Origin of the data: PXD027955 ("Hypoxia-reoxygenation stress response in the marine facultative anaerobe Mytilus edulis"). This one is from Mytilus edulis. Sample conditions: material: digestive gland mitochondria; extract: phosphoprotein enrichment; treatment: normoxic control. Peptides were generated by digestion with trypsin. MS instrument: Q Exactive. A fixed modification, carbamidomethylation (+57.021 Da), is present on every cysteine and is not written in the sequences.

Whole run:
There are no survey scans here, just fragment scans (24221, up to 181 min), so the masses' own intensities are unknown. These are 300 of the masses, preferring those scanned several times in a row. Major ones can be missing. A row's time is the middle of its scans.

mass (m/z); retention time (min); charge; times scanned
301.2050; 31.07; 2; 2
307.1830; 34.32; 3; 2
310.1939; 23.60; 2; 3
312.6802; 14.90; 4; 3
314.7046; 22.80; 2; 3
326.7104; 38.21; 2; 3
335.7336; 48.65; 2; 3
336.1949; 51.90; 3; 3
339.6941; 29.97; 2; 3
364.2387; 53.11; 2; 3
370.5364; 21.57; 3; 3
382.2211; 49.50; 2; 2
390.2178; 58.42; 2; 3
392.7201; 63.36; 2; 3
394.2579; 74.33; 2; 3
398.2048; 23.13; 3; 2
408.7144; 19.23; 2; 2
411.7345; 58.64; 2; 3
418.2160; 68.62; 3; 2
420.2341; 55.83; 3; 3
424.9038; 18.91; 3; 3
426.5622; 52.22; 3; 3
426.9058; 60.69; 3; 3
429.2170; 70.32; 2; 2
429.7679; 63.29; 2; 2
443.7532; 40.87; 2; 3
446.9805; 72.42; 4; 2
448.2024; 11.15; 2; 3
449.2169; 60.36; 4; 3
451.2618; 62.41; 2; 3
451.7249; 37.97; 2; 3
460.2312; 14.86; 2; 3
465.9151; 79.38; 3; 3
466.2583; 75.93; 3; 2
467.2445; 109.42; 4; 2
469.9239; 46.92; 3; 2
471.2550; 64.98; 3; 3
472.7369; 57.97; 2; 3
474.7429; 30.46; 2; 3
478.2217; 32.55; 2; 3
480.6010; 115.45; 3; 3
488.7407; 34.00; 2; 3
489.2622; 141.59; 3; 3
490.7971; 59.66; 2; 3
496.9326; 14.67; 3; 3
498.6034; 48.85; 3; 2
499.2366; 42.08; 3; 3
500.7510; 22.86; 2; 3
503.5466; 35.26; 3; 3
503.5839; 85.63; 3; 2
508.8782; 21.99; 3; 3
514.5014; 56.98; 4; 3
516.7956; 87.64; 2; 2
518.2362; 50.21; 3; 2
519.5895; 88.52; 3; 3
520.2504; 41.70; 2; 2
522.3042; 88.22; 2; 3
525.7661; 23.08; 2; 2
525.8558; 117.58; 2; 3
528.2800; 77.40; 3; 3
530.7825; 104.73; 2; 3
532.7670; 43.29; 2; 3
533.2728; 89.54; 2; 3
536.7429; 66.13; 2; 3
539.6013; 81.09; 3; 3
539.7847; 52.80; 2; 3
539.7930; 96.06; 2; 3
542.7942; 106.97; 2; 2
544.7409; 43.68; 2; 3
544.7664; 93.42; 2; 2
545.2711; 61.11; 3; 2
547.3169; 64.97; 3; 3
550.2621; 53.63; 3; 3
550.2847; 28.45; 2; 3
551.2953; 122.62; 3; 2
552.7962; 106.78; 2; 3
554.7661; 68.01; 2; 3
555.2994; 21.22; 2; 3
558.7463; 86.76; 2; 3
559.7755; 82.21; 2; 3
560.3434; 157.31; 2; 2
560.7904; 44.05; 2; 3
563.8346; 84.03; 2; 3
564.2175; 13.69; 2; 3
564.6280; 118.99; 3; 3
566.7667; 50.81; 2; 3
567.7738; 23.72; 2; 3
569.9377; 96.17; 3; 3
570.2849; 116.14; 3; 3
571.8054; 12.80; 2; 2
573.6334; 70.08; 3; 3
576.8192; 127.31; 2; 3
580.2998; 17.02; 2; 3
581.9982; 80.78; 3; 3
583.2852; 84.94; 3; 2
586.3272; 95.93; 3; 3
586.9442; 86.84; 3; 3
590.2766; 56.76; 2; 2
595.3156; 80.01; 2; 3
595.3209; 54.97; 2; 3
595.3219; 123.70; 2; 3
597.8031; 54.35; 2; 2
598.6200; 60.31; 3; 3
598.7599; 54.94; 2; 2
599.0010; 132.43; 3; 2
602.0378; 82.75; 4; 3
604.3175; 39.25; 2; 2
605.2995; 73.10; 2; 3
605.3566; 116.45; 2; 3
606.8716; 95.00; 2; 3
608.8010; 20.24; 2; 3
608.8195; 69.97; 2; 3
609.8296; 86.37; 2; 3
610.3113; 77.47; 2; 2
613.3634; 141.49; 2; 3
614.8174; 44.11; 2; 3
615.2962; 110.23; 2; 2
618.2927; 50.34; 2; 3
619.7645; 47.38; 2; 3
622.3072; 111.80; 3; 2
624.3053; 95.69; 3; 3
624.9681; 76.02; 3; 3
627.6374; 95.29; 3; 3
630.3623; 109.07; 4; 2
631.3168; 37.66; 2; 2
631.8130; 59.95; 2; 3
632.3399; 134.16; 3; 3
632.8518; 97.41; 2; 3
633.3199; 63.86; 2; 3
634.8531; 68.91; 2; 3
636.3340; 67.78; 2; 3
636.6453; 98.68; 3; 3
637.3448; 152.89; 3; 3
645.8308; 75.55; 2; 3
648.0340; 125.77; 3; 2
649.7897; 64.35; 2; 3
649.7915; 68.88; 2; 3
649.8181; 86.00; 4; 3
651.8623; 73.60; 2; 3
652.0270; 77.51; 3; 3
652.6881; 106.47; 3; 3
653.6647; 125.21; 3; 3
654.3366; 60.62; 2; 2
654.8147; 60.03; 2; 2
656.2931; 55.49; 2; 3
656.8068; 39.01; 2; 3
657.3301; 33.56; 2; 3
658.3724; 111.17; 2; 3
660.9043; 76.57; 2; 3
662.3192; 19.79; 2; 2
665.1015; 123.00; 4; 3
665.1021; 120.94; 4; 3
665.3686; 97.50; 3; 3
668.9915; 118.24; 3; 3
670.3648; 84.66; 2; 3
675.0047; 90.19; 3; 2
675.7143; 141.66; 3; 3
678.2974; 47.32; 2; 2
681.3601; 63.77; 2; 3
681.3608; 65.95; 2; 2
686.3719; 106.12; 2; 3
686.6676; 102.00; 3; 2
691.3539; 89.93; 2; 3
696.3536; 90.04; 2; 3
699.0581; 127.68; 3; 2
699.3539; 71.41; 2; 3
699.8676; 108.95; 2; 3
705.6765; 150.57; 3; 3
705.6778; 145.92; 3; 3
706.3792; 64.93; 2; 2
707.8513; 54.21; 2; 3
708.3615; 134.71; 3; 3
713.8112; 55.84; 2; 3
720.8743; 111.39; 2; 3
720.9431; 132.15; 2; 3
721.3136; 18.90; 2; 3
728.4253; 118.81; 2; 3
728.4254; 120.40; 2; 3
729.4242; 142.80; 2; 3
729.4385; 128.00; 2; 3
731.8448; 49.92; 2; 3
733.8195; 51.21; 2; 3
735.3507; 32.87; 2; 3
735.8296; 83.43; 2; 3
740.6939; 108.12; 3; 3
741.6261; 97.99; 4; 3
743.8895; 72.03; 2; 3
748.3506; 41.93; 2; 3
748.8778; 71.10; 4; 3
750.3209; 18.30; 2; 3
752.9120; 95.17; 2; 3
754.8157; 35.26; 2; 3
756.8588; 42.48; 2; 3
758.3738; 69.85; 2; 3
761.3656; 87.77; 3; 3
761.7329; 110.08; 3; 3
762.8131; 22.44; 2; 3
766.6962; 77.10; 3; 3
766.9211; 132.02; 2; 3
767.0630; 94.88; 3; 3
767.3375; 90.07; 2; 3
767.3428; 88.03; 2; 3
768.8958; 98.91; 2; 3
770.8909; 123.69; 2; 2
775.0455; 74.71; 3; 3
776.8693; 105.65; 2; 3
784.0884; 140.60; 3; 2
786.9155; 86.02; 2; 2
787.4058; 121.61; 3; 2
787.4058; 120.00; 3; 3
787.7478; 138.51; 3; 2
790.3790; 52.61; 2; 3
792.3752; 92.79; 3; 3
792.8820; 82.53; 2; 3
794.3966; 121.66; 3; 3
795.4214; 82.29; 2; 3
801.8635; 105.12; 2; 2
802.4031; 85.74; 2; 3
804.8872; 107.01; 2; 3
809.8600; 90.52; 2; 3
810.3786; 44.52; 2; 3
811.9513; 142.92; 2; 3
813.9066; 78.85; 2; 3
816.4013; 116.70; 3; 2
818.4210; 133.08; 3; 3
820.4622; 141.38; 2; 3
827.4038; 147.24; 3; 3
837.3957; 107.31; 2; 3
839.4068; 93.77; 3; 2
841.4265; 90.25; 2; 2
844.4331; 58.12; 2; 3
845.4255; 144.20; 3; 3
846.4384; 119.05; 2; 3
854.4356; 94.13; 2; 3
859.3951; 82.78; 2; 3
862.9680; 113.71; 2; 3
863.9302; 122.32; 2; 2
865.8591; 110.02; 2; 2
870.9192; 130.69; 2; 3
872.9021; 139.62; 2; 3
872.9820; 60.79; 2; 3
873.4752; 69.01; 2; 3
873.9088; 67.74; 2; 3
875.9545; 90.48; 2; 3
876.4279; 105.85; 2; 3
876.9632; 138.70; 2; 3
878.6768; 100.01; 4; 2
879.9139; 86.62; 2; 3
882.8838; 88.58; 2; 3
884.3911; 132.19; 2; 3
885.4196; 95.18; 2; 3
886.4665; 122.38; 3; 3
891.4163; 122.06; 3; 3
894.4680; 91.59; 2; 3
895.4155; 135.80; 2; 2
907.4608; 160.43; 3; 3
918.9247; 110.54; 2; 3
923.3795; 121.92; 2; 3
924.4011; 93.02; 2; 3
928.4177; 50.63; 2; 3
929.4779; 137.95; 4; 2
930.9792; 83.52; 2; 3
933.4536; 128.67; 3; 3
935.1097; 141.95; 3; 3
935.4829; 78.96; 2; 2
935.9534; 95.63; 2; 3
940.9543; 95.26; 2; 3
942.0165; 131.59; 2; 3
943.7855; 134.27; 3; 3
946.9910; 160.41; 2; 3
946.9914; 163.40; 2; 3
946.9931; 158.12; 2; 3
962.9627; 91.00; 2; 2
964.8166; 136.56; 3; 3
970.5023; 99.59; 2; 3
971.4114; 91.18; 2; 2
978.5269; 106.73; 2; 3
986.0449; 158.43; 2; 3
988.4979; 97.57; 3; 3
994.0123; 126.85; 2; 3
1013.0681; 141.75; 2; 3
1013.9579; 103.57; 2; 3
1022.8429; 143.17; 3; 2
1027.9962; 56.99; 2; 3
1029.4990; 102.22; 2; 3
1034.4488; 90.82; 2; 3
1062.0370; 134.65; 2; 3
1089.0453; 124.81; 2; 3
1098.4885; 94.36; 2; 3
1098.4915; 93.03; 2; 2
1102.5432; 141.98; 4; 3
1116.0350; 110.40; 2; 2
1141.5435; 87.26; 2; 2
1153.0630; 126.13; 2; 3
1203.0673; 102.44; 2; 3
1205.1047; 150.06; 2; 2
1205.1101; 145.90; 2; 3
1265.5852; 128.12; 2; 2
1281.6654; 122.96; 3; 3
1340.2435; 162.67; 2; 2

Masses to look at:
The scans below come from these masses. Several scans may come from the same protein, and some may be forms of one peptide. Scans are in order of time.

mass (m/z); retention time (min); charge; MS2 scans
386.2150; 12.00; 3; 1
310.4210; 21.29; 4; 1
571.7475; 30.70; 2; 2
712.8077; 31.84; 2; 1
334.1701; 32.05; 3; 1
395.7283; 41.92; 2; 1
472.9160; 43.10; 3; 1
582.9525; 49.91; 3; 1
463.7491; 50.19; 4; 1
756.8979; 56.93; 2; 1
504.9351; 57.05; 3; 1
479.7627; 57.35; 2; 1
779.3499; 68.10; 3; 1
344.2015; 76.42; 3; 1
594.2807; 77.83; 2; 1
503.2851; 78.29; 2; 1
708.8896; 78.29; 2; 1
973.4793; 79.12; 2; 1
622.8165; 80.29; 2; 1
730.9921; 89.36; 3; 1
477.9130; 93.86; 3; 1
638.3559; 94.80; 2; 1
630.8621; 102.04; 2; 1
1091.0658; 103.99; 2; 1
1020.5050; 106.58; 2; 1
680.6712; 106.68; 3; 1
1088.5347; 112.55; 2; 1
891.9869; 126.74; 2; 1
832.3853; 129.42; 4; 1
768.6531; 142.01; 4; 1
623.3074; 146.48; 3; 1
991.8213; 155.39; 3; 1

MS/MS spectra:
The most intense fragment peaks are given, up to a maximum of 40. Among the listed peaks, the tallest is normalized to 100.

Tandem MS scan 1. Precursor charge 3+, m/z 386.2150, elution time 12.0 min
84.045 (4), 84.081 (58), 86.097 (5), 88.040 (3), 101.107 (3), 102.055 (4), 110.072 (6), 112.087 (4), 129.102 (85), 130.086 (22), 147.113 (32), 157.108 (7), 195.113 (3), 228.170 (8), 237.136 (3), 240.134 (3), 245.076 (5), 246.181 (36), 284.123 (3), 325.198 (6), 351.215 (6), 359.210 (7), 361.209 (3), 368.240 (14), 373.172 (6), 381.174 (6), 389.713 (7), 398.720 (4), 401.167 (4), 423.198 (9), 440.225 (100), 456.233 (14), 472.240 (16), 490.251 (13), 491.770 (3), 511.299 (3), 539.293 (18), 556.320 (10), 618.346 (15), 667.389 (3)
Top candidate: RPADVKEDVK - confident, 99%
Protein: ADD (MEDL_12448, A0A8S3QPR8)
Ions assigned:
ion	m/z
immonium E-H2O	84.045
immonium K-NH3	84.081
immonium D	88.040
immonium K	101.107
immonium E	102.055
immonium R-NH3	112.087
y1-H2O	129.102
y1-NH3	130.086
y1	147.113
y2-H2O	228.170
b2-NH3	237.136
internal ED	245.076
y2	246.181
internal PAD	284.123
b3	325.198
y6++	359.210
y3	361.209
internal KED	373.172
b7-H2O++	389.713
b7++	398.720
b4-NH3	423.198
b4	440.225
b8++	456.233
y4-H2O	472.240
y4	490.251
a5	511.299
b5	539.293
y5	618.346
b6	667.389

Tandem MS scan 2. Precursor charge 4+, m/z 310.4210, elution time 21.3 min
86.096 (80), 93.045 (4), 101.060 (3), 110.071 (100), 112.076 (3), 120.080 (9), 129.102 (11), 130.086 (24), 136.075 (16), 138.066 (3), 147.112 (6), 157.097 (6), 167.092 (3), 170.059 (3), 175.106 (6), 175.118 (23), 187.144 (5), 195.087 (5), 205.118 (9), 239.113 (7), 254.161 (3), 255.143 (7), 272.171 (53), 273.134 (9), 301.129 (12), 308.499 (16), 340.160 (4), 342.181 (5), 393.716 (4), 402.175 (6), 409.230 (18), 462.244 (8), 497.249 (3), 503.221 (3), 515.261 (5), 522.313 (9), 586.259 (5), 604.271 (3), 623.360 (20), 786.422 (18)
Top candidate: ITTHYTIHPR - confident, 99%
Protein: Electron transfer flavoprotein-ubiquinone oxidoreductase (MEDL_55155, A0A8S3UL54)
Ions assigned:
ion	m/z
immonium L/I	86.096
immonium H	110.071
immonium Y	136.075
y1	175.118
a2	187.144
y3++	205.118
internal TH	239.113
y2-H2O	254.161
y2-NH3	255.143
y2	272.171
internal HY-CO	273.134
internal HY	301.129
y7+++	308.499
internal TTH	340.160
y8+++	342.181
y6++	393.716
internal THY	402.175
y3	409.230
y7++	462.244
internal TTHY	503.221
internal HYTI	515.261
y4	522.313
y5	623.360
y6	786.422

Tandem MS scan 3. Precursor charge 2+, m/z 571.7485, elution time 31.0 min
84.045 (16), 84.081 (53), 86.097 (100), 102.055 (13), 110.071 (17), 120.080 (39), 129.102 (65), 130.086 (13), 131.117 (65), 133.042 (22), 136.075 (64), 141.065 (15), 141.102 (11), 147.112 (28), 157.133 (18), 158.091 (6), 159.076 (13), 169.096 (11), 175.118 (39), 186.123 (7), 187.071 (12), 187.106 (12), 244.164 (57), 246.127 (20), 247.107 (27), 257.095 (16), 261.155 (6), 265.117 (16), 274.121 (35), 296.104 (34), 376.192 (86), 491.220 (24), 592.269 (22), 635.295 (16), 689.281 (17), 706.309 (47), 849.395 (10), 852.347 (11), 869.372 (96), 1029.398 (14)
Top candidate: LCYNTN[+0.9840]SNR - probable, 90%; else LCYNTNSN[+0.9840]R - unlikely, 10%
The fragments leave the site open.
Protein: Large ribosomal subunit protein eL34 (MEDL_63093, A0A8S3V270)
Ions assigned for the first candidate:
ion	m/z
immonium L/I	86.097
immonium C(cam)	133.042
immonium Y	136.075
y1-NH3	158.091
y1	175.118
a2	246.127
b2	274.121
y3	376.192
y4	491.220
y5	592.269
y6-NH3	689.281
y6	706.309
y7-NH3	852.347
y7	869.372
y8	1029.398

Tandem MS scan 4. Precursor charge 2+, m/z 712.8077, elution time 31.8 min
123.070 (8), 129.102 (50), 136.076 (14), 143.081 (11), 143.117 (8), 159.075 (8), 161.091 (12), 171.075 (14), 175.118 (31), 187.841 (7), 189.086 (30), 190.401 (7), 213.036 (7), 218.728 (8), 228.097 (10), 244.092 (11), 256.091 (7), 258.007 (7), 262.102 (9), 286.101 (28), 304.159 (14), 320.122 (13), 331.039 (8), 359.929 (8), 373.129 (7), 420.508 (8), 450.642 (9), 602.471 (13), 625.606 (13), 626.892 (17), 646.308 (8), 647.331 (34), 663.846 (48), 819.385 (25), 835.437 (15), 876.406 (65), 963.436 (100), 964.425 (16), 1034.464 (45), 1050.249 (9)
Top candidate: STDSASGGDTLEER - confident, 99%
Protein: ADD (MEDL_12448, A0A8S3QPR8)
Ions assigned:
ion	m/z
internal SA	159.075
a2	161.091
b2-H2O	171.075
y1	175.118
b2	189.086
b3-H2O	286.101
y2	304.159
b4-H2O	373.129
y5	647.331
y7	819.385
y8	876.406
y9	963.436
y10	1034.464

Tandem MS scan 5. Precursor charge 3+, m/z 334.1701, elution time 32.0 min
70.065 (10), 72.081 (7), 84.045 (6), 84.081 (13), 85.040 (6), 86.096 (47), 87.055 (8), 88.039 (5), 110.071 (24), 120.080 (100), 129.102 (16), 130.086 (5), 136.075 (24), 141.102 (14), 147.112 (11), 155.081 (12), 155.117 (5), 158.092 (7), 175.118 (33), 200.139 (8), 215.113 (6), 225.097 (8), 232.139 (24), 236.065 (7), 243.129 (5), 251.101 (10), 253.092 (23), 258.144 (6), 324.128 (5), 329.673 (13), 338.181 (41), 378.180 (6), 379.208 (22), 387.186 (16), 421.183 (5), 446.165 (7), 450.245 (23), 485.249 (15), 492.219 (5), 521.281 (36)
Top candidate: NIDHAAFGR - confident, 99%
Protein: Adenosylhomocysteinase (MEDL_33591, A0A8S3SIQ8)
Ions assigned:
ion	m/z
immonium L/I	86.096
a1	87.055
immonium D	88.039
immonium H	110.071
immonium F	120.080
y1-NH3	158.092
y1	175.118
a2	200.139
y2-NH3	215.113
internal DH-CO	225.097
y2	232.139
internal DH	253.092
internal DHA	324.128
y6++	329.673
y7-H2O++	378.180
y3	379.208
y7++	387.186
y4	450.245
y5	521.281

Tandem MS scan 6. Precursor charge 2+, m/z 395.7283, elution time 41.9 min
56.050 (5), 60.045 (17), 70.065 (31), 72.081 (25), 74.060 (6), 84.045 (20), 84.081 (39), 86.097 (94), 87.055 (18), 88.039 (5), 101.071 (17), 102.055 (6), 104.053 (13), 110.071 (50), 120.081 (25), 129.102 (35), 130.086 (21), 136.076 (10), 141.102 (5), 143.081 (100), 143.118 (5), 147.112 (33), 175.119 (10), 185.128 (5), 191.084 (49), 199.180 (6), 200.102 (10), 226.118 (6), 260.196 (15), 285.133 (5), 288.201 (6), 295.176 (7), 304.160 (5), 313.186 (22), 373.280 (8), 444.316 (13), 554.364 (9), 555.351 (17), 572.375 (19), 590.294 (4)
Top candidate: SMQALIK - confident, 99%
Protein: VPS24 (MEDL_47859, A0A8S3TP05)
Ions assigned:
ion	m/z
a1	60.045
immonium Q-NH3	84.045
immonium K-NH3	84.081
immonium L/I	86.097
immonium Q	101.071
immonium M	104.053
y1-H2O	129.102
y1-NH3	130.086
y1	147.112
a2	191.084
y2	260.196
internal QAL	313.186
y3	373.280
y4	444.316
y5-NH3	555.351
y5	572.375

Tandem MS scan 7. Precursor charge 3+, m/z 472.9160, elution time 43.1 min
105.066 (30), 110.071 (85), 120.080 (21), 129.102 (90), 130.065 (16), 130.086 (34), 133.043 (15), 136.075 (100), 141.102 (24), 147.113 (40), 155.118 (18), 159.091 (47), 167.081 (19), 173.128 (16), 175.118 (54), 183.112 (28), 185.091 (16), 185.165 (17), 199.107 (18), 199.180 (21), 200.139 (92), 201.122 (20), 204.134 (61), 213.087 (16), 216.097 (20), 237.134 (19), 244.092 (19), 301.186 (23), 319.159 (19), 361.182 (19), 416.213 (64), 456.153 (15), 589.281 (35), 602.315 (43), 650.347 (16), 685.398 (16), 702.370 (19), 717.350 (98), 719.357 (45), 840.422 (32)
Top candidate: SQVHHIIWPDGK - confident, 99%
Protein: Adenosylhomocysteinase (MEDL_33591, A0A8S3SIQ8)
Ions assigned:
ion	m/z
immonium H	110.071
y1-H2O	129.102
y1-NH3	130.086
y1	147.113
immonium W	159.091
y2	204.134
b2	216.097
y3	319.159
y4	416.213
b5	589.281
b6	702.370

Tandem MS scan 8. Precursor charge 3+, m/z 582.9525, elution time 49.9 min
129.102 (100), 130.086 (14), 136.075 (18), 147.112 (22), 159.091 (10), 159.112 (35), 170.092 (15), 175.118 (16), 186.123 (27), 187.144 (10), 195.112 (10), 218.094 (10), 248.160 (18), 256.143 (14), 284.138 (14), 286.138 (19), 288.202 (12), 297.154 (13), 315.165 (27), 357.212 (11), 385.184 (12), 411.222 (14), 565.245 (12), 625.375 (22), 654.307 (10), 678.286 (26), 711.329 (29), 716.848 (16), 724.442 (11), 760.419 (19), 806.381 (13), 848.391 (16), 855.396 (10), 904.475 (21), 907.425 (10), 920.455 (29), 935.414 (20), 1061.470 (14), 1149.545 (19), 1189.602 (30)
Top candidate: GKEPWTLSHGGADYTK - confident, 99%
Protein: Electron transfer flavoprotein-ubiquinone oxidoreductase (MEDL_55155, A0A8S3UL54)
Ions assigned:
ion	m/z
y1-H2O	129.102
y1-NH3	130.086
immonium Y	136.075
y1	147.112
immonium W	159.091
b2	186.123
y2	248.160
b3-H2O	297.154
b3	315.165
internal PWT	385.184
y3	411.222
y6	654.307
y7	711.329
y13++	716.848
y8	848.391
y9	935.414
y11	1149.545

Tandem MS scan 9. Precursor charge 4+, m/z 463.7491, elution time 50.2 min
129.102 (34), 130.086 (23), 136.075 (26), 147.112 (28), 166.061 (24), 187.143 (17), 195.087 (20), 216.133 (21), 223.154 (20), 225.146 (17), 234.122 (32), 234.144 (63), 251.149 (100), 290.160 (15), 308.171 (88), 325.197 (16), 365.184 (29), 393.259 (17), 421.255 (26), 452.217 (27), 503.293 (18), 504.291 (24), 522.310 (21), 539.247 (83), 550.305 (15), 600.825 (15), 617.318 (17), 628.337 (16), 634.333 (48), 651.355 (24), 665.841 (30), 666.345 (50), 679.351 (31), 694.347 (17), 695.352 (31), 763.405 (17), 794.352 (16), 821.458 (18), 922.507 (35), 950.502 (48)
Top candidate: LHGLTPARPQELSSMSK - confident, 99%
Protein: Large ribosomal subunit protein eL34 (MEDL_63093, A0A8S3V270)
Ions assigned:
ion	m/z
y1-H2O	129.102
y1-NH3	130.086
y1	147.112
internal HG	195.087
y2-H2O	216.133
a2	223.154
y2	234.144
b2	251.149
b3-H2O	290.160
b3	308.171
internal PAR	325.197
y3	365.184
a4	393.259
b4	421.255
y4	452.217
b5-H2O	504.291
y5	539.247
internal PARPQ	550.305
b11++	600.825
y11++	617.318
y12++	665.841
internal PARPQE	679.351

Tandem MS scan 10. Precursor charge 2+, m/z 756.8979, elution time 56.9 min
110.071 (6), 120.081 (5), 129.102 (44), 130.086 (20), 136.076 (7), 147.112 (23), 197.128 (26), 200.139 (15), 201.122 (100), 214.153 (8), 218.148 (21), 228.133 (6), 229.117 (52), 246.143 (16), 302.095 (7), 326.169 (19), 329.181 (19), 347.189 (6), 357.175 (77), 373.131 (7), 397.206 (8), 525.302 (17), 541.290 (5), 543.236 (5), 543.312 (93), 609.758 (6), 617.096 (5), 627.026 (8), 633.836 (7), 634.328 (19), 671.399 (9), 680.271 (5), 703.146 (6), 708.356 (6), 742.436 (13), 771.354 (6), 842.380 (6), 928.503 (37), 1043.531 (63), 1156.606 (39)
Top candidate: DIQIDGEAKPVEAK - confident, 99%
Protein: FixB (MEDL_53655, A0A8S3U590)
Ions assigned:
ion	m/z
y1-H2O	129.102
y1-NH3	130.086
y1	147.112
internal PV	197.128
y2-H2O	200.139
a2	201.122
y2	218.148
b2	229.117
internal DGE	302.095
internal PVE	326.169
a3	329.181
y3	347.189
b3	357.175
internal DGEA	373.131
internal PVEA	397.206
y5-H2O	525.302
y5	543.312
y12-H2O++	633.836
y12-NH3++	634.328
y6	671.399
y7	742.436
b7	771.354
b8	842.380
y9	928.503
y10	1043.531
y11	1156.606

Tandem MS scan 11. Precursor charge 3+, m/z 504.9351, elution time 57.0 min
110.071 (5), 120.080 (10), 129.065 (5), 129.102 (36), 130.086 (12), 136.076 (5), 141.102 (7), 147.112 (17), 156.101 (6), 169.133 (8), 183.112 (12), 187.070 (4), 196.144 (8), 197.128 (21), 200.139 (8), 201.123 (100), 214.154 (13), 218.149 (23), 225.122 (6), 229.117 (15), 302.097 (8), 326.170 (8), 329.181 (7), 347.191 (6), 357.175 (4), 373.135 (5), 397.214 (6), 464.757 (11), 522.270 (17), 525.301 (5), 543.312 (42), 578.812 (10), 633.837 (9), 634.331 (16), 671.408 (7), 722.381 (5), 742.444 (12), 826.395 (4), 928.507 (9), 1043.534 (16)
The same neutral mass as scan 10, in a different charge state and at about the same time. The peaks in common include scan 10's y1, y2, y3, y5, y6, y7, y9 and y10.
Top candidate: DIQIDGEAKPVEAK - confident, 99%
Protein: FixB (MEDL_53655, A0A8S3U590)
Ions assigned:
ion	m/z
y1-H2O	129.102
y1-NH3	130.086
y1	147.112
internal PV-CO	169.133
internal GE	187.070
internal PV	197.128
y2-H2O	200.139
a2	201.123
y2	218.149
b2	229.117
internal DGE	302.097
internal PVE	326.170
a3	329.181
y3	347.191
b3	357.175
internal DGEA	373.135
y9++	464.757
y10++	522.270
y5-H2O	525.301
y5	543.312
y11++	578.812
y12-H2O++	633.837
y12-NH3++	634.331
y6	671.408
y7	742.444
y9	928.507
y10	1043.534

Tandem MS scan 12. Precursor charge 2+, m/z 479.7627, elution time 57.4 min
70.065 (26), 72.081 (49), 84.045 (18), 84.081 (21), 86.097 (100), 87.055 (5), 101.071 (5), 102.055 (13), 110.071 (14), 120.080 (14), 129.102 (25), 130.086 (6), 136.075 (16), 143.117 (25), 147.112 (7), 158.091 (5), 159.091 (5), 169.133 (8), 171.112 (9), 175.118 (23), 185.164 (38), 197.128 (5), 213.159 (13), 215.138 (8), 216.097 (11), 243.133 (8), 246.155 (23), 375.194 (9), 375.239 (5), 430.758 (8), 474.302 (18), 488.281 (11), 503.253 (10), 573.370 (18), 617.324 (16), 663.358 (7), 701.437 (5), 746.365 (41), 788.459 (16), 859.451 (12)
Top candidate: VLEEIEAR - confident, 99%
Protein: LIN7 (MEDL_50018, A0A8S3U9Q6)
Ions assigned:
ion	m/z
immonium V	72.081
immonium E-H2O	84.045
immonium L/I	86.097
immonium E	102.055
y1-NH3	158.091
y1	175.118
a2	185.164
b2	213.159
internal LE-CO	215.138
internal LE	243.133
y2	246.155
y3	375.194
y4	488.281
y5	617.324
y6	746.365
y7	859.451

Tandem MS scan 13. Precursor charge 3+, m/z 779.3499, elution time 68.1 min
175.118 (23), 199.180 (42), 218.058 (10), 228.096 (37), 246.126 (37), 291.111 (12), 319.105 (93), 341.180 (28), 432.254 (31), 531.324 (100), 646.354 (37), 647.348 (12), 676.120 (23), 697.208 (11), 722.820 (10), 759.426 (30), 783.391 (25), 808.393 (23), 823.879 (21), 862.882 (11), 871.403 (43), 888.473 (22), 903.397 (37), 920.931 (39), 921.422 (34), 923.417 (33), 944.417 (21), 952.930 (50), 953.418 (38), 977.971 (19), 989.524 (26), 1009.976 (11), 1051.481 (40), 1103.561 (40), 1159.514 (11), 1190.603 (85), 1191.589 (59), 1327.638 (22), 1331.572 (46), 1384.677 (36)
Top candidate: TGCIVCNM[+15.9949]GHSNTEIDVGSLR - confident, 99%
Protein: Adenosylhomocysteinase (MEDL_33591, A0A8S3SIQ8)
Ions assigned:
ion	m/z
y1	175.118
internal GC	218.058
a3	291.111
b3	319.105
y4	432.254
y5	531.324
y6	646.354
y7	759.426
y8	888.473
y16++	903.397
y17-CH4SO++	920.931
y17-NH3++	944.417
y17++	952.930
y9	989.524
y10	1103.561
y11	1190.603
y12	1327.638
y13	1384.677

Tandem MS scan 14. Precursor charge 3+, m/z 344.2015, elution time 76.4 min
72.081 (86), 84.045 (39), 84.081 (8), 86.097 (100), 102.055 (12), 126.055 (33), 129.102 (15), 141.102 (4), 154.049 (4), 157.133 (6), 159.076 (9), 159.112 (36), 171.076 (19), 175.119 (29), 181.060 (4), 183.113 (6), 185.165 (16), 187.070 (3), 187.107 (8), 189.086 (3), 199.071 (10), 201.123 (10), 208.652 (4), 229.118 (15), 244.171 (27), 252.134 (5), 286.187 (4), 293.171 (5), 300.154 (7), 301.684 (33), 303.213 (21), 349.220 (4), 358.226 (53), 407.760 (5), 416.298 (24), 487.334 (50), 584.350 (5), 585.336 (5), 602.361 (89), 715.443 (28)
Top candidate: ESVLDALKR - confident, 99%
Protein: Adenosylhomocysteinase (MEDL_33591, A0A8S3SIQ8)
Ions assigned:
ion	m/z
immonium V	72.081
immonium E-H2O	84.045
immonium K-NH3	84.081
immonium L/I	86.097
a1	102.055
internal DA-CO	159.076
internal SV-CO	159.112
y1	175.119
internal DA	187.070
internal SV	187.107
a2	189.086
b2-H2O	199.071
internal LD-CO	201.123
y3++	208.652
internal LD	229.118
y4++	244.171
y2-NH3	286.187
y5-NH3++	293.171
internal LDA	300.154
y5++	301.684
y2	303.213
y6-H2O++	349.220
y6++	358.226
y7++	407.760
y3	416.298
y4	487.334
y5-H2O	584.350
y5-NH3	585.336
y5	602.361
y6	715.443

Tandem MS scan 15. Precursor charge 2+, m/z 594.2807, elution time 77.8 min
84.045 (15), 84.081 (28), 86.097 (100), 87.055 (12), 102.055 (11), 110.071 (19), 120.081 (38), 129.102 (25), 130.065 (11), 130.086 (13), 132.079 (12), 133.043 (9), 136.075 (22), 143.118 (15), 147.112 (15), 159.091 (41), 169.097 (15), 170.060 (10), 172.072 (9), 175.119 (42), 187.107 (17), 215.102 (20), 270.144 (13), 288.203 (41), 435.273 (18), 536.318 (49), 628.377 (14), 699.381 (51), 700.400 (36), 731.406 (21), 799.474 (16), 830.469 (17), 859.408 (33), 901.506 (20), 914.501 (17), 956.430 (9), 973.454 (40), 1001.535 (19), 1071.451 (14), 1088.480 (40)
Top candidate: VDNCYTFLR - confident, 99%
Protein: protein-serine/threonine phosphatase (MEDL_37847, A0A8S3SSZ2)
Ions assigned:
ion	m/z
immonium L/I	86.097
immonium N	87.055
immonium F	120.081
immonium C(cam)	133.043
immonium Y	136.075
y1	175.119
a2	187.107
b2	215.102
y2	288.203
y3	435.273
y4	536.318
y5	699.381
y6	859.408
y7-NH3	956.430
y7	973.454
y8-NH3	1071.451
y8	1088.480

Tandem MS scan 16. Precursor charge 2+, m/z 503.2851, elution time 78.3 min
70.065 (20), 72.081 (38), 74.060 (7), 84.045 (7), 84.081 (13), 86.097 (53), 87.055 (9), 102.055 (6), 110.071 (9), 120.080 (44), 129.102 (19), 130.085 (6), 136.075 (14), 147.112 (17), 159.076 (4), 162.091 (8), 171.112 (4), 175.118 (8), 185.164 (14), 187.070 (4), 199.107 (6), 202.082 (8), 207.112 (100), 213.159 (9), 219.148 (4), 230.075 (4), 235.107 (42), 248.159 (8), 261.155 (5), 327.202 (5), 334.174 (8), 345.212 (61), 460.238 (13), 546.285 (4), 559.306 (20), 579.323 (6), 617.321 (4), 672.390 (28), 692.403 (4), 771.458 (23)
Top candidate: SFVIVDPTK - confident, 99%
Protein: KDM8 (MEDL_11189, A0A8S3QSZ6)
Ions assigned:
ion	m/z
immonium P	70.065
immonium V	72.081
immonium T	74.060
immonium K-NH3	84.081
immonium L/I	86.097
immonium F	120.080
y1-H2O	129.102
y1-NH3	130.085
y1	147.112
internal PT-CO	171.112
internal VI-CO	185.164
internal PT	199.107
a2	207.112
internal VI	213.159
b2	235.107
y2	248.159
y3-H2O	327.202
b3	334.174
y3	345.212
y4	460.238
y5	559.306
y6	672.390
y7	771.458

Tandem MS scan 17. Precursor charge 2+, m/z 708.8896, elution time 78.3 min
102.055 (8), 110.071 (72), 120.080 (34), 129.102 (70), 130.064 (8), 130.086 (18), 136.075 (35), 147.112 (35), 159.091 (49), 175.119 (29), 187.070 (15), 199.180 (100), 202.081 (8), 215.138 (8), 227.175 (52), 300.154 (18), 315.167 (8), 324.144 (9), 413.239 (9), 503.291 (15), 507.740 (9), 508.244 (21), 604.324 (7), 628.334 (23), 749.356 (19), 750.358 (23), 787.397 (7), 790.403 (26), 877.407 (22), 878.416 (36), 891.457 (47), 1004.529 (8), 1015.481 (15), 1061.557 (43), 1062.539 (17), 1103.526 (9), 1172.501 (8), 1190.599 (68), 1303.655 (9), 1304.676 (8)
Top candidate: ILEGITWEEAKK - confident, 99%
Protein: ADD (MEDL_12448, A0A8S3QPR8)
Ions assigned:
ion	m/z
immonium E	102.055
y1-H2O	129.102
y1-NH3	130.086
y1	147.112
immonium W	159.091
internal EG	187.070
a2	199.180
internal IT	215.138
b2	227.175
internal LEG	300.154
b4	413.239
y5	604.324
y6	790.403
y7	891.457
y8	1004.529
y9	1061.557
y10	1190.599

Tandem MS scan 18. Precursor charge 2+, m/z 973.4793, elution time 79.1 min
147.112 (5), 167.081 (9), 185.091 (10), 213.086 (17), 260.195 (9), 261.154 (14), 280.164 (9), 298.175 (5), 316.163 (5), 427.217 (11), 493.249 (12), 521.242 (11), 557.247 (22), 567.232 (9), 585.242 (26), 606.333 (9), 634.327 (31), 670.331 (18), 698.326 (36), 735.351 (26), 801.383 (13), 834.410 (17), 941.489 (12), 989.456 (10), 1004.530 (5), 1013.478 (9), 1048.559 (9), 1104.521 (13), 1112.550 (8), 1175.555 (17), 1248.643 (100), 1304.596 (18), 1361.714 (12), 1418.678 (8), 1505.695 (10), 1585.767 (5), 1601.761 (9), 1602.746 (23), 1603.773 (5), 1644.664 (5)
Top candidate: VM[+15.9949]NSHLPFAVVGSSDEIK - probable, 90%
Protein: Septin (MEDL_22122, A0A8S3RF37)
Ions assigned:
ion	m/z
y1	147.112
y2	260.195
internal PFA	316.163
b5-CH4SO	521.242
a5	557.247
b5-H2O	567.232
b5	585.242
b6-CH4SO	634.327
a6	670.331
b6	698.326
y7	735.351
y8	834.410
p-CH4SO++	941.489
y10	1004.530
b9	1013.478
b10	1112.550
y12	1248.643
y13	1361.714

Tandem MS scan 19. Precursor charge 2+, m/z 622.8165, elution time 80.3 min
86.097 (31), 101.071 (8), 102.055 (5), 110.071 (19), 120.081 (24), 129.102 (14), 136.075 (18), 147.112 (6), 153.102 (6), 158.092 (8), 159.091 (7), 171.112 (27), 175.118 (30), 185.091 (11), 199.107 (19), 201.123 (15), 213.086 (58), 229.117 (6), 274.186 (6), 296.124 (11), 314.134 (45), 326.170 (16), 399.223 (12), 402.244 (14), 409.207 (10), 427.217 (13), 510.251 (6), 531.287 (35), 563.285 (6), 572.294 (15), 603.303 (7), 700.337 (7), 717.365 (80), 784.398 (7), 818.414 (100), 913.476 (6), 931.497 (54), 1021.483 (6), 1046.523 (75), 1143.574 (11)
Top candidate: TPDLTWEQVR - confident, 99%
Protein: Adenosylhomocysteinase (MEDL_33591, A0A8S3SIQ8)
Ions assigned:
ion	m/z
immonium L/I	86.097
immonium Q	101.071
immonium E	102.055
y1-NH3	158.092
immonium W	159.091
a2	171.112
y1	175.118
internal PD-CO	185.091
b2	199.107
internal DL-CO	201.123
internal PD	213.086
internal DL	229.117
y2	274.186
b3-H2O	296.124
b3	314.134
internal PDL	326.170
a4	399.223
y3	402.244
b4-H2O	409.207
b4	427.217
b5-H2O	510.251
y4	531.287
y9-H2O++	563.285
y9++	572.294
y5-NH3	700.337
y5	717.365
y6	818.414
y7	931.497
y8	1046.523
y9	1143.574

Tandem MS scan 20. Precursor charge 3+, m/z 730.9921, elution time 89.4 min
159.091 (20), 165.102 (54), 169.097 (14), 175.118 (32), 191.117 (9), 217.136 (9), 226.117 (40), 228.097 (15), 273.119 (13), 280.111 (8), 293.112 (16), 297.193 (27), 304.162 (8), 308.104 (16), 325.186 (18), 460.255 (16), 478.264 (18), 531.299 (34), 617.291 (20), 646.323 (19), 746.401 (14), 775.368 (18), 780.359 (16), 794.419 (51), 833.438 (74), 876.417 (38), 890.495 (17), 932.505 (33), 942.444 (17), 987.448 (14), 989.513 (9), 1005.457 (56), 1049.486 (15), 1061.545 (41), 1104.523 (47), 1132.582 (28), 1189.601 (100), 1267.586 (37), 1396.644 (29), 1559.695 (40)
Top candidate: FCPAGVYEYVETEDGNGKR - probable, 90%
Protein: Electron transfer flavoprotein-ubiquinone oxidoreductase (MEDL_55155, A0A8S3UL54)
Ions assigned:
ion	m/z
y1	175.118
internal PAG	226.117
a2	280.111
b2	308.104
internal PAGV	325.186
y5	531.299
internal PAGVYE	617.291
y6	646.323
y7	775.368
y13++	780.359
y8	876.417
y17++	942.444
y9-H2O	987.448
y9	1005.457
y10	1104.523
y11	1267.586
y12	1396.644
y13	1559.695

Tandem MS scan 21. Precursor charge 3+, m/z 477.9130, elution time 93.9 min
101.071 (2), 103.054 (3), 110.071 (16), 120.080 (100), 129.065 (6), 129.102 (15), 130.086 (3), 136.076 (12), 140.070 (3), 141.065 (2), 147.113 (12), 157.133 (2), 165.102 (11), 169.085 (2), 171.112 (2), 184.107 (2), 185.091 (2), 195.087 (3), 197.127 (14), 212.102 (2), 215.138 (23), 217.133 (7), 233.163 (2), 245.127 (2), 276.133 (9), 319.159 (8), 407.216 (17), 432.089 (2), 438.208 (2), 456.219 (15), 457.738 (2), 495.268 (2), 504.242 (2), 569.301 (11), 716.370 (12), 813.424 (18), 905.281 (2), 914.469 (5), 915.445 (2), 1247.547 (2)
Top candidate: ELFQTPFLHGDK - confident, 99%
Protein: ACADS (MEDL_5741, A0A8S3Q372)
Ions assigned:
ion	m/z
immonium Q	101.071
immonium H	110.071
immonium F	120.080
y1-H2O	129.102
y1-NH3	130.086
y1	147.113
internal HG	195.087
a2	215.138
internal PF-CO	217.133
internal PF	245.127
internal FQ	276.133
y3	319.159
y7++	407.216
y4-H2O	438.208
y4	456.219
y8++	457.738
internal PFLH	495.268
y5	569.301
y7	813.424
y8	914.469

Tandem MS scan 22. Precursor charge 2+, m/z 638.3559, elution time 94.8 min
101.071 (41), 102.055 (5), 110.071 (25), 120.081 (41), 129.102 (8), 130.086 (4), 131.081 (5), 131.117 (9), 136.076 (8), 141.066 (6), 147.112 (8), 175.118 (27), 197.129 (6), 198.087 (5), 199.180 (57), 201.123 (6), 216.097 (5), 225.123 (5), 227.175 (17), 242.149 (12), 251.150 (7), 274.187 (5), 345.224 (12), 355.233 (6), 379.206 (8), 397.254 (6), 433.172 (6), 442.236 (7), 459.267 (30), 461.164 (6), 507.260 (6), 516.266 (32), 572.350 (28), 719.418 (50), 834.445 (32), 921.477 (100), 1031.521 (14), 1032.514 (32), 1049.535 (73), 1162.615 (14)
Top candidate: ILQSDFLNAVR - confident, 99%
Protein: LIN7 (MEDL_50018, A0A8S3U9Q6)
Ions assigned:
ion	m/z
immonium Q	101.071
immonium F	120.081
y1	175.118
internal QS-H2O	198.087
a2	199.180
internal QS	216.097
b2	227.175
internal LQ	242.149
y2	274.187
y3	345.224
b3	355.233
y4-NH3	442.236
y4	459.267
y9-H2O++	516.266
y5	572.350
y6	719.418
y7	834.445
y8	921.477
y9-H2O	1031.521
y9-NH3	1032.514
y9	1049.535
y10	1162.615

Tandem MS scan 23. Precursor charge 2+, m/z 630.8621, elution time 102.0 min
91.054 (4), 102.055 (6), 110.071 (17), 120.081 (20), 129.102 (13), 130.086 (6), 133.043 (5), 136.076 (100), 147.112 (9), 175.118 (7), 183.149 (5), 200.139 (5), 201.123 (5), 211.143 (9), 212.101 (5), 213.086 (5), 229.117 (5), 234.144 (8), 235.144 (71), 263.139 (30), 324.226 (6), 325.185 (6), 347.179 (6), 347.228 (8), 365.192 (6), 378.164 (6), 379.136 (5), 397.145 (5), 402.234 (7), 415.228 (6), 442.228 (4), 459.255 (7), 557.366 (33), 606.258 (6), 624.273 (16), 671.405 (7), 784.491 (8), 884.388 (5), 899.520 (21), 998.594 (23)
Top candidate: VYVDLNPLLSK - confident, 99%
Protein: C2 domain-containing protein 5 (MEDL_38146, A0A8S3T101)
Ions assigned:
ion	m/z
y1-H2O	129.102
y1-NH3	130.086
immonium Y	136.076
y1	147.112
internal PL-CO	183.149
internal LS	201.123
internal PL	211.143
internal NP	212.101
internal DL	229.117
y2	234.144
a2	235.144
b2	263.139
internal PLL	324.226
internal LNP	325.185
y3	347.228
internal YVD	378.164
internal VDLN	442.228
y5	557.366
y6	671.405
y7	784.491
y8	899.520
y9	998.594

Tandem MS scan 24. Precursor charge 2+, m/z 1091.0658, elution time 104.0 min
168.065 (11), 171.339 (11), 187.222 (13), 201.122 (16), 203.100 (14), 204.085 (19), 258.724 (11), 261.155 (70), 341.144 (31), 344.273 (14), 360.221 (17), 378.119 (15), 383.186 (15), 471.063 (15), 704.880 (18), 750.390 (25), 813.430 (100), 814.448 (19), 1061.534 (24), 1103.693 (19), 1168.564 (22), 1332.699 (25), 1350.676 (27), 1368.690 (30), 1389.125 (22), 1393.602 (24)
Top candidate: TLNLNGHVGFDSLPDQLVNK - probable, 90%
Protein: Septin (MEDL_22122, A0A8S3RF37)
Ions assigned:
ion	m/z
internal SL	201.122
y2	261.155
internal PDQ	341.144
y3	360.221
b7	750.390
y7	813.430
b11	1168.564
y12	1332.699
b13-H2O	1350.676
b13	1368.690

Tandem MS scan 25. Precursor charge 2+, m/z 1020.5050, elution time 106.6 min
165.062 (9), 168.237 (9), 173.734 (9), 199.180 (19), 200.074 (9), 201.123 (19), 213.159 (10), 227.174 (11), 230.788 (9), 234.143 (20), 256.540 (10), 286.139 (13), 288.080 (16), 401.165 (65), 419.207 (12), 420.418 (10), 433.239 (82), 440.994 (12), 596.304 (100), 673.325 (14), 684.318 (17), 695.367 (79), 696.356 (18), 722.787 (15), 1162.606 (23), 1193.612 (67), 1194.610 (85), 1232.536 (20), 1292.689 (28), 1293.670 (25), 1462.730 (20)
Top candidate: LDGDLSM[+15.9949]VGDNVIVYGAASK - probable, 90%
Protein: ADD (MEDL_12448, A0A8S3QPR8)
Ions assigned:
ion	m/z
a2	201.123
internal VI	213.159
y2	234.143
b3	286.139
internal DGD	288.080
b4	401.165
y5	433.239
y6	596.304
b7-CH4SO	684.318
y7	695.367
y12	1193.612
y12 isotope	1194.610
b12	1232.536
y13	1292.689

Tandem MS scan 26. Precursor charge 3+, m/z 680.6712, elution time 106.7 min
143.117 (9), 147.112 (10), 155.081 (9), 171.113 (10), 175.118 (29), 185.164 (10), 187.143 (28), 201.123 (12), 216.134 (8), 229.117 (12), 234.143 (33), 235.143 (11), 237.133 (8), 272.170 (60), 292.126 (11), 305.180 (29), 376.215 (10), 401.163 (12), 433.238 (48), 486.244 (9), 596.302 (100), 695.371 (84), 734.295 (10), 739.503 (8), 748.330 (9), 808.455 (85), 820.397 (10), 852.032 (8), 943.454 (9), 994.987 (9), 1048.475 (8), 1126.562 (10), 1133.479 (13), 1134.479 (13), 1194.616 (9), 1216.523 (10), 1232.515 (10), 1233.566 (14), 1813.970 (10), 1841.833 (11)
Same neutral mass as scan 25, at another charge and at about the same time. Recurring here: that scan's b4, y2, y5, y6 and y7.
Top candidate: LDGDLSM[+15.9949]VGDNVIVYGAASK - confident, 99%
Protein: ADD (MEDL_12448, A0A8S3QPR8)
Ions assigned:
ion	m/z
y1	147.112
a2	201.123
y2-H2O	216.134
b2	229.117
y2	234.143
internal YGA	292.126
y3	305.180
y4	376.215
b4	401.163
y5	433.238
y6	596.302
y7	695.371
y8	808.455
b11	1133.479
b11 isotope	1134.479

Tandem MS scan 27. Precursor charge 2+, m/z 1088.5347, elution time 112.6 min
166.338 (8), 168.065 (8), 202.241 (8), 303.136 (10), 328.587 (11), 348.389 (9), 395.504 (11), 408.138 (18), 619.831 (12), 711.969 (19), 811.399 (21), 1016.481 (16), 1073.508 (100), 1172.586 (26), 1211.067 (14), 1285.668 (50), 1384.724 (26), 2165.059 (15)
Top candidate: YEDVADVVIVGGGPAGLSAACR - probable, 90%
Protein: Electron transfer flavoprotein-ubiquinone oxidoreductase (MEDL_55155, A0A8S3UL54)
Ions assigned:
ion	m/z
b3	408.138
y11	1016.481
y12	1073.508
y13	1172.586
y14	1285.668
y15	1384.724

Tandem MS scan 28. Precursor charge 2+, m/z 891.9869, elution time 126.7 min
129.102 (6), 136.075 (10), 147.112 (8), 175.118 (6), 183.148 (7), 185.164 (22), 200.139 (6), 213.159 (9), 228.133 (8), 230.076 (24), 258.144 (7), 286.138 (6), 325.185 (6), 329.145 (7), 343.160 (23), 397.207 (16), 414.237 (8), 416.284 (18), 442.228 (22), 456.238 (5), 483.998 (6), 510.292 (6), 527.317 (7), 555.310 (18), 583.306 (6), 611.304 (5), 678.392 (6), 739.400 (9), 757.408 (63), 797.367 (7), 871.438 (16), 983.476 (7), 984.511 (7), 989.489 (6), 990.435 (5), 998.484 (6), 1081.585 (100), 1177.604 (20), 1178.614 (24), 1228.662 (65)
Top candidate: LVDNIFPLNPEDGLVK - confident, 99%
Protein: EFR3 (MEDL_44785, A0A8S3TLF2)
Ions assigned:
ion	m/z
y1-H2O	129.102
y1	147.112
a2	185.164
internal NI-CO	200.139
b2	213.159
internal NI	228.133
internal DN	230.076
internal DGL	286.138
internal PLN	325.185
internal VDN	329.145
internal DNI	343.160
y4	416.284
b4	442.228
a5	527.317
b5	555.310
internal PEDGLV	611.304
y7-H2O	739.400
y7	757.408
y8	871.438
y10	1081.585
y11	1228.662

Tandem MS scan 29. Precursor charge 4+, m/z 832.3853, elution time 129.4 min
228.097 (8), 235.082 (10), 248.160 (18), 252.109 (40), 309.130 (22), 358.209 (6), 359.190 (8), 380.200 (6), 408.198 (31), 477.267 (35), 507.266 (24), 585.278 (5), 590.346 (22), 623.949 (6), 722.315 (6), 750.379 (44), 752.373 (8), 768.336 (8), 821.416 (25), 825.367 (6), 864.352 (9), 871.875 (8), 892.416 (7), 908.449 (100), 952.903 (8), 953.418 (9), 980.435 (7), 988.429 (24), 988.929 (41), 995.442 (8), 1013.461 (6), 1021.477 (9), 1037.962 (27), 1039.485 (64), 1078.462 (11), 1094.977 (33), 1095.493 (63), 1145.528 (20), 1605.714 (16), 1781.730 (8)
Top candidate: NHGVVTCGSTVEEAYHYAVNVMSACLTQTK - confident, 99%
Protein: ADD (MEDL_12448, A0A8S3QPR8)
Ions assigned:
ion	m/z
b2-NH3	235.082
y2	248.160
b2	252.109
b3	309.130
y3-H2O	358.209
y3-NH3	359.190
a4	380.200
b4	408.198
y4	477.267
b5	507.266
y5	590.346
y6	750.379
b7	768.336
y7	821.416
b8	825.367
y8	908.449
b17++	952.903
b18++	988.429
b18++ isotope	988.929
b10-H2O	995.442
y9-H2O	1021.477
b19++	1037.962
y9	1039.485
b20++	1094.977
b11-NH3	1095.493

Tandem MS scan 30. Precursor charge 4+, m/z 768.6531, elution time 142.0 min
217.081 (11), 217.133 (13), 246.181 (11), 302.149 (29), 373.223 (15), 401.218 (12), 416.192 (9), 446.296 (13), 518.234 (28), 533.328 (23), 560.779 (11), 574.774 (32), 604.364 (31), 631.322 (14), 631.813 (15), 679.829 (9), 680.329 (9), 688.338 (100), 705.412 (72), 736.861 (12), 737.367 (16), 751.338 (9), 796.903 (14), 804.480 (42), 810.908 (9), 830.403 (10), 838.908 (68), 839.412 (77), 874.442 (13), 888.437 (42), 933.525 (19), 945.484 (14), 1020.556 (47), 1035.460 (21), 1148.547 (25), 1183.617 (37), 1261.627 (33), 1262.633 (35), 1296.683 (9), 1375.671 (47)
Top candidate: INQEHEHFLINPFGVLYSEVTASSLVK - confident, 99%
Protein: ADD (MEDL_12448, A0A8S3QPR8)
Ions assigned:
ion	m/z
internal SE	217.081
y2	246.181
internal PFG	302.149
internal PFGV	401.218
internal NPFG	416.192
y4	446.296
b8++	518.234
y5	533.328
b9++	574.774
y6	604.364
b10++	631.322
b11-NH3++	679.829
b11-NH3++ isotope	680.329
b11++	688.338
y7	705.412
b12++	736.861
b12++ isotope	737.367
b6	751.338
y8	804.480
b14-NH3++	830.403
b14++	838.908
b14++ isotope	839.412
b15++	888.437
y9	933.525
y10	1020.556
b8	1035.460
b9	1148.547
y11	1183.617
b10	1261.627
b10 isotope	1262.633
b11	1375.671

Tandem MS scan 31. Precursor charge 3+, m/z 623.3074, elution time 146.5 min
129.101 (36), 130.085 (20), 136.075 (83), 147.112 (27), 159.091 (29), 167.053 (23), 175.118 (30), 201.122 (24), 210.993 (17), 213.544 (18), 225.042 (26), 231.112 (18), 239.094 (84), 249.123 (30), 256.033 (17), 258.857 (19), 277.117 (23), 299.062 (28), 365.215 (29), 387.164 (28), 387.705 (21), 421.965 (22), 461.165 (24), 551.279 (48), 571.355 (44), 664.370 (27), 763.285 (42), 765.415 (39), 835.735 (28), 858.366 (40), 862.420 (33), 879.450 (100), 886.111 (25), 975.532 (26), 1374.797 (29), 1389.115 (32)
Top candidate: EQFEDNIINTIGEFAK - probable, 90%
Protein: EFR3 (MEDL_44785, A0A8S3TLF2)
Ions assigned:
ion	m/z
y1-H2O	129.101
y1-NH3	130.085
y1	147.112
y2-NH3	201.122
internal FE-CO	249.123
internal FE	277.117
y3	365.215
b3-H2O	387.164
y5	551.279
y6	664.370
b6	763.285
y7	765.415
b7-H2O	858.366
y8-NH3	862.420
y8	879.450

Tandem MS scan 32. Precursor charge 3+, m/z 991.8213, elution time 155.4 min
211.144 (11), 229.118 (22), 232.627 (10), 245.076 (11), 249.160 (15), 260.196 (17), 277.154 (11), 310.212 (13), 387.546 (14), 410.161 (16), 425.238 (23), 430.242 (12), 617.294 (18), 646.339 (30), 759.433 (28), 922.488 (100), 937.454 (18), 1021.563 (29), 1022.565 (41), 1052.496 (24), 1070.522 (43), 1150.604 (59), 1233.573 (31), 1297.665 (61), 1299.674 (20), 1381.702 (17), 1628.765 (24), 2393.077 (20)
Top candidate: EDSWKPLVDYIDSQFEVYLQEELK - probable, 90%
Protein: Septin (MEDL_22122, A0A8S3RF37)
Ions assigned:
ion	m/z
internal PL	211.144
internal ID	229.118
b2	245.076
internal YI-CO	249.160
y2	260.196
internal YI	277.154
internal PLV	310.212
internal PLVD	425.238
b10++	617.294
y5	646.339
y6	759.433
y7	922.488
y8	1021.563
b9-H2O	1052.496
b9	1070.522
y9	1150.604
b10	1233.573
y10	1297.665

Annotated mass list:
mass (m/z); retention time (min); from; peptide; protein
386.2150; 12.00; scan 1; RPADVKEDVK; ADD (A0A8S3QPR8)
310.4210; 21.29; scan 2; ITTHYTIHPR; Electron transfer flavoprotein-ubiquinone oxidoreductase (A0A8S3UL54)
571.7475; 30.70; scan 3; LCYNTN[+0.9840]SNR (site uncertain); Large ribosomal subunit protein eL34 (A0A8S3V270)
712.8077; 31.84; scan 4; STDSASGGDTLEER; ADD (A0A8S3QPR8)
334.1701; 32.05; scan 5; NIDHAAFGR; Adenosylhomocysteinase (A0A8S3SIQ8)
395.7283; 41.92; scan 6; SMQALIK; VPS24 (A0A8S3TP05)
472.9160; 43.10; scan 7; SQVHHIIWPDGK; Adenosylhomocysteinase (A0A8S3SIQ8)
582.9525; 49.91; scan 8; GKEPWTLSHGGADYTK; Electron transfer flavoprotein-ubiquinone oxidoreductase (A0A8S3UL54)
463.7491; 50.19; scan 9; LHGLTPARPQELSSMSK; Large ribosomal subunit protein eL34 (A0A8S3V270)
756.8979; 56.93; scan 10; DIQIDGEAKPVEAK; FixB (A0A8S3U590)
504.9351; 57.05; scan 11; DIQIDGEAKPVEAK; FixB (A0A8S3U590)
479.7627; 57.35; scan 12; VLEEIEAR; LIN7 (A0A8S3U9Q6)
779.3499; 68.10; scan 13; TGCIVCNM[+15.9949]GHSNTEIDVGSLR; Adenosylhomocysteinase (A0A8S3SIQ8)
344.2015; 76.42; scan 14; ESVLDALKR; Adenosylhomocysteinase (A0A8S3SIQ8)
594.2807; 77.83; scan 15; VDNCYTFLR; protein-serine/threonine phosphatase (A0A8S3SSZ2)
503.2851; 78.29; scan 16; SFVIVDPTK; KDM8 (A0A8S3QSZ6)
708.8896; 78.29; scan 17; ILEGITWEEAKK; ADD (A0A8S3QPR8)
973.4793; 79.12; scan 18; VM[+15.9949]NSHLPFAVVGSSDEIK; Septin (A0A8S3RF37)
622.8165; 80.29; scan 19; TPDLTWEQVR; Adenosylhomocysteinase (A0A8S3SIQ8)
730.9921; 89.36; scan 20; FCPAGVYEYVETEDGNGKR; Electron transfer flavoprotein-ubiquinone oxidoreductase (A0A8S3UL54)
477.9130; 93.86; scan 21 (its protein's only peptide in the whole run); ELFQTPFLHGDK; ACADS (A0A8S3Q372) (rests on one peptide)
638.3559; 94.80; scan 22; ILQSDFLNAVR; LIN7 (A0A8S3U9Q6)
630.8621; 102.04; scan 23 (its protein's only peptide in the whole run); VYVDLNPLLSK; C2 domain-containing protein 5 (A0A8S3T101) (rests on one peptide)
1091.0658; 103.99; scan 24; TLNLNGHVGFDSLPDQLVNK; Septin (A0A8S3RF37)
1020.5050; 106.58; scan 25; LDGDLSM[+15.9949]VGDNVIVYGAASK; ADD (A0A8S3QPR8)
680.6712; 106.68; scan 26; LDGDLSM[+15.9949]VGDNVIVYGAASK; ADD (A0A8S3QPR8)
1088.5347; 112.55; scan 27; YEDVADVVIVGGGPAGLSAACR; Electron transfer flavoprotein-ubiquinone oxidoreductase (A0A8S3UL54)
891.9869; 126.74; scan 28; LVDNIFPLNPEDGLVK; EFR3 (A0A8S3TLF2)
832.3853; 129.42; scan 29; NHGVVTCGSTVEEAYHYAVNVMSACLTQTK; ADD (A0A8S3QPR8)
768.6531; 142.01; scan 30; INQEHEHFLINPFGVLYSEVTASSLVK; ADD (A0A8S3QPR8)
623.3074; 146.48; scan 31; EQFEDNIINTIGEFAK; EFR3 (A0A8S3TLF2)
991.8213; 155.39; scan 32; EDSWKPLVDYIDSQFEVYLQEELK; Septin (A0A8S3RF37)

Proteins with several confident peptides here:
- Scans 1, 4, 17, 25, 26, 29 and 30: 6 peptides of ADD (MEDL_12448, A0A8S3QPR8). These scans cover residues 33-42, 159-185, 287-316, 512-523, 530-549 and 688-701 of its 744 residues.
- Scans 2, 8, 20 and 27: 4 peptides of Electron transfer flavoprotein-ubiquinone oxidoreductase (MEDL_55155, A0A8S3UL54). These scans cover residues 29-38, 52-73, 486-501 and 566-584 of its 623 residues.
- Scans 3 and 9: 2 peptides of Large ribosomal subunit protein eL34 (MEDL_63093, A0A8S3V270). These scans cover residues 97-105 and 137-153 of its 202 residues.
- Scans 5, 7, 13, 14 and 19: 5 peptides of Adenosylhomocysteinase (MEDL_33591, A0A8S3SIQ8). These scans cover residues 32-40, 218-226 and 313-355 of its 453 residues.
- Scans 12 and 22: 2 peptides of LIN7 (MEDL_50018, A0A8S3U9Q6). These scans cover residues 35-45 and 171-178 of its 191 residues.
- Scans 18, 24 and 32: 3 peptides of Septin (MEDL_22122, A0A8S3RF37). These scans cover residues 50-69, 111-134 and 227-244 of its 411 residues.
- Scans 28 and 31: 2 peptides of EFR3 (MEDL_44785, A0A8S3TLF2). These scans cover residues 17-32 and 379-394 of its 711 residues.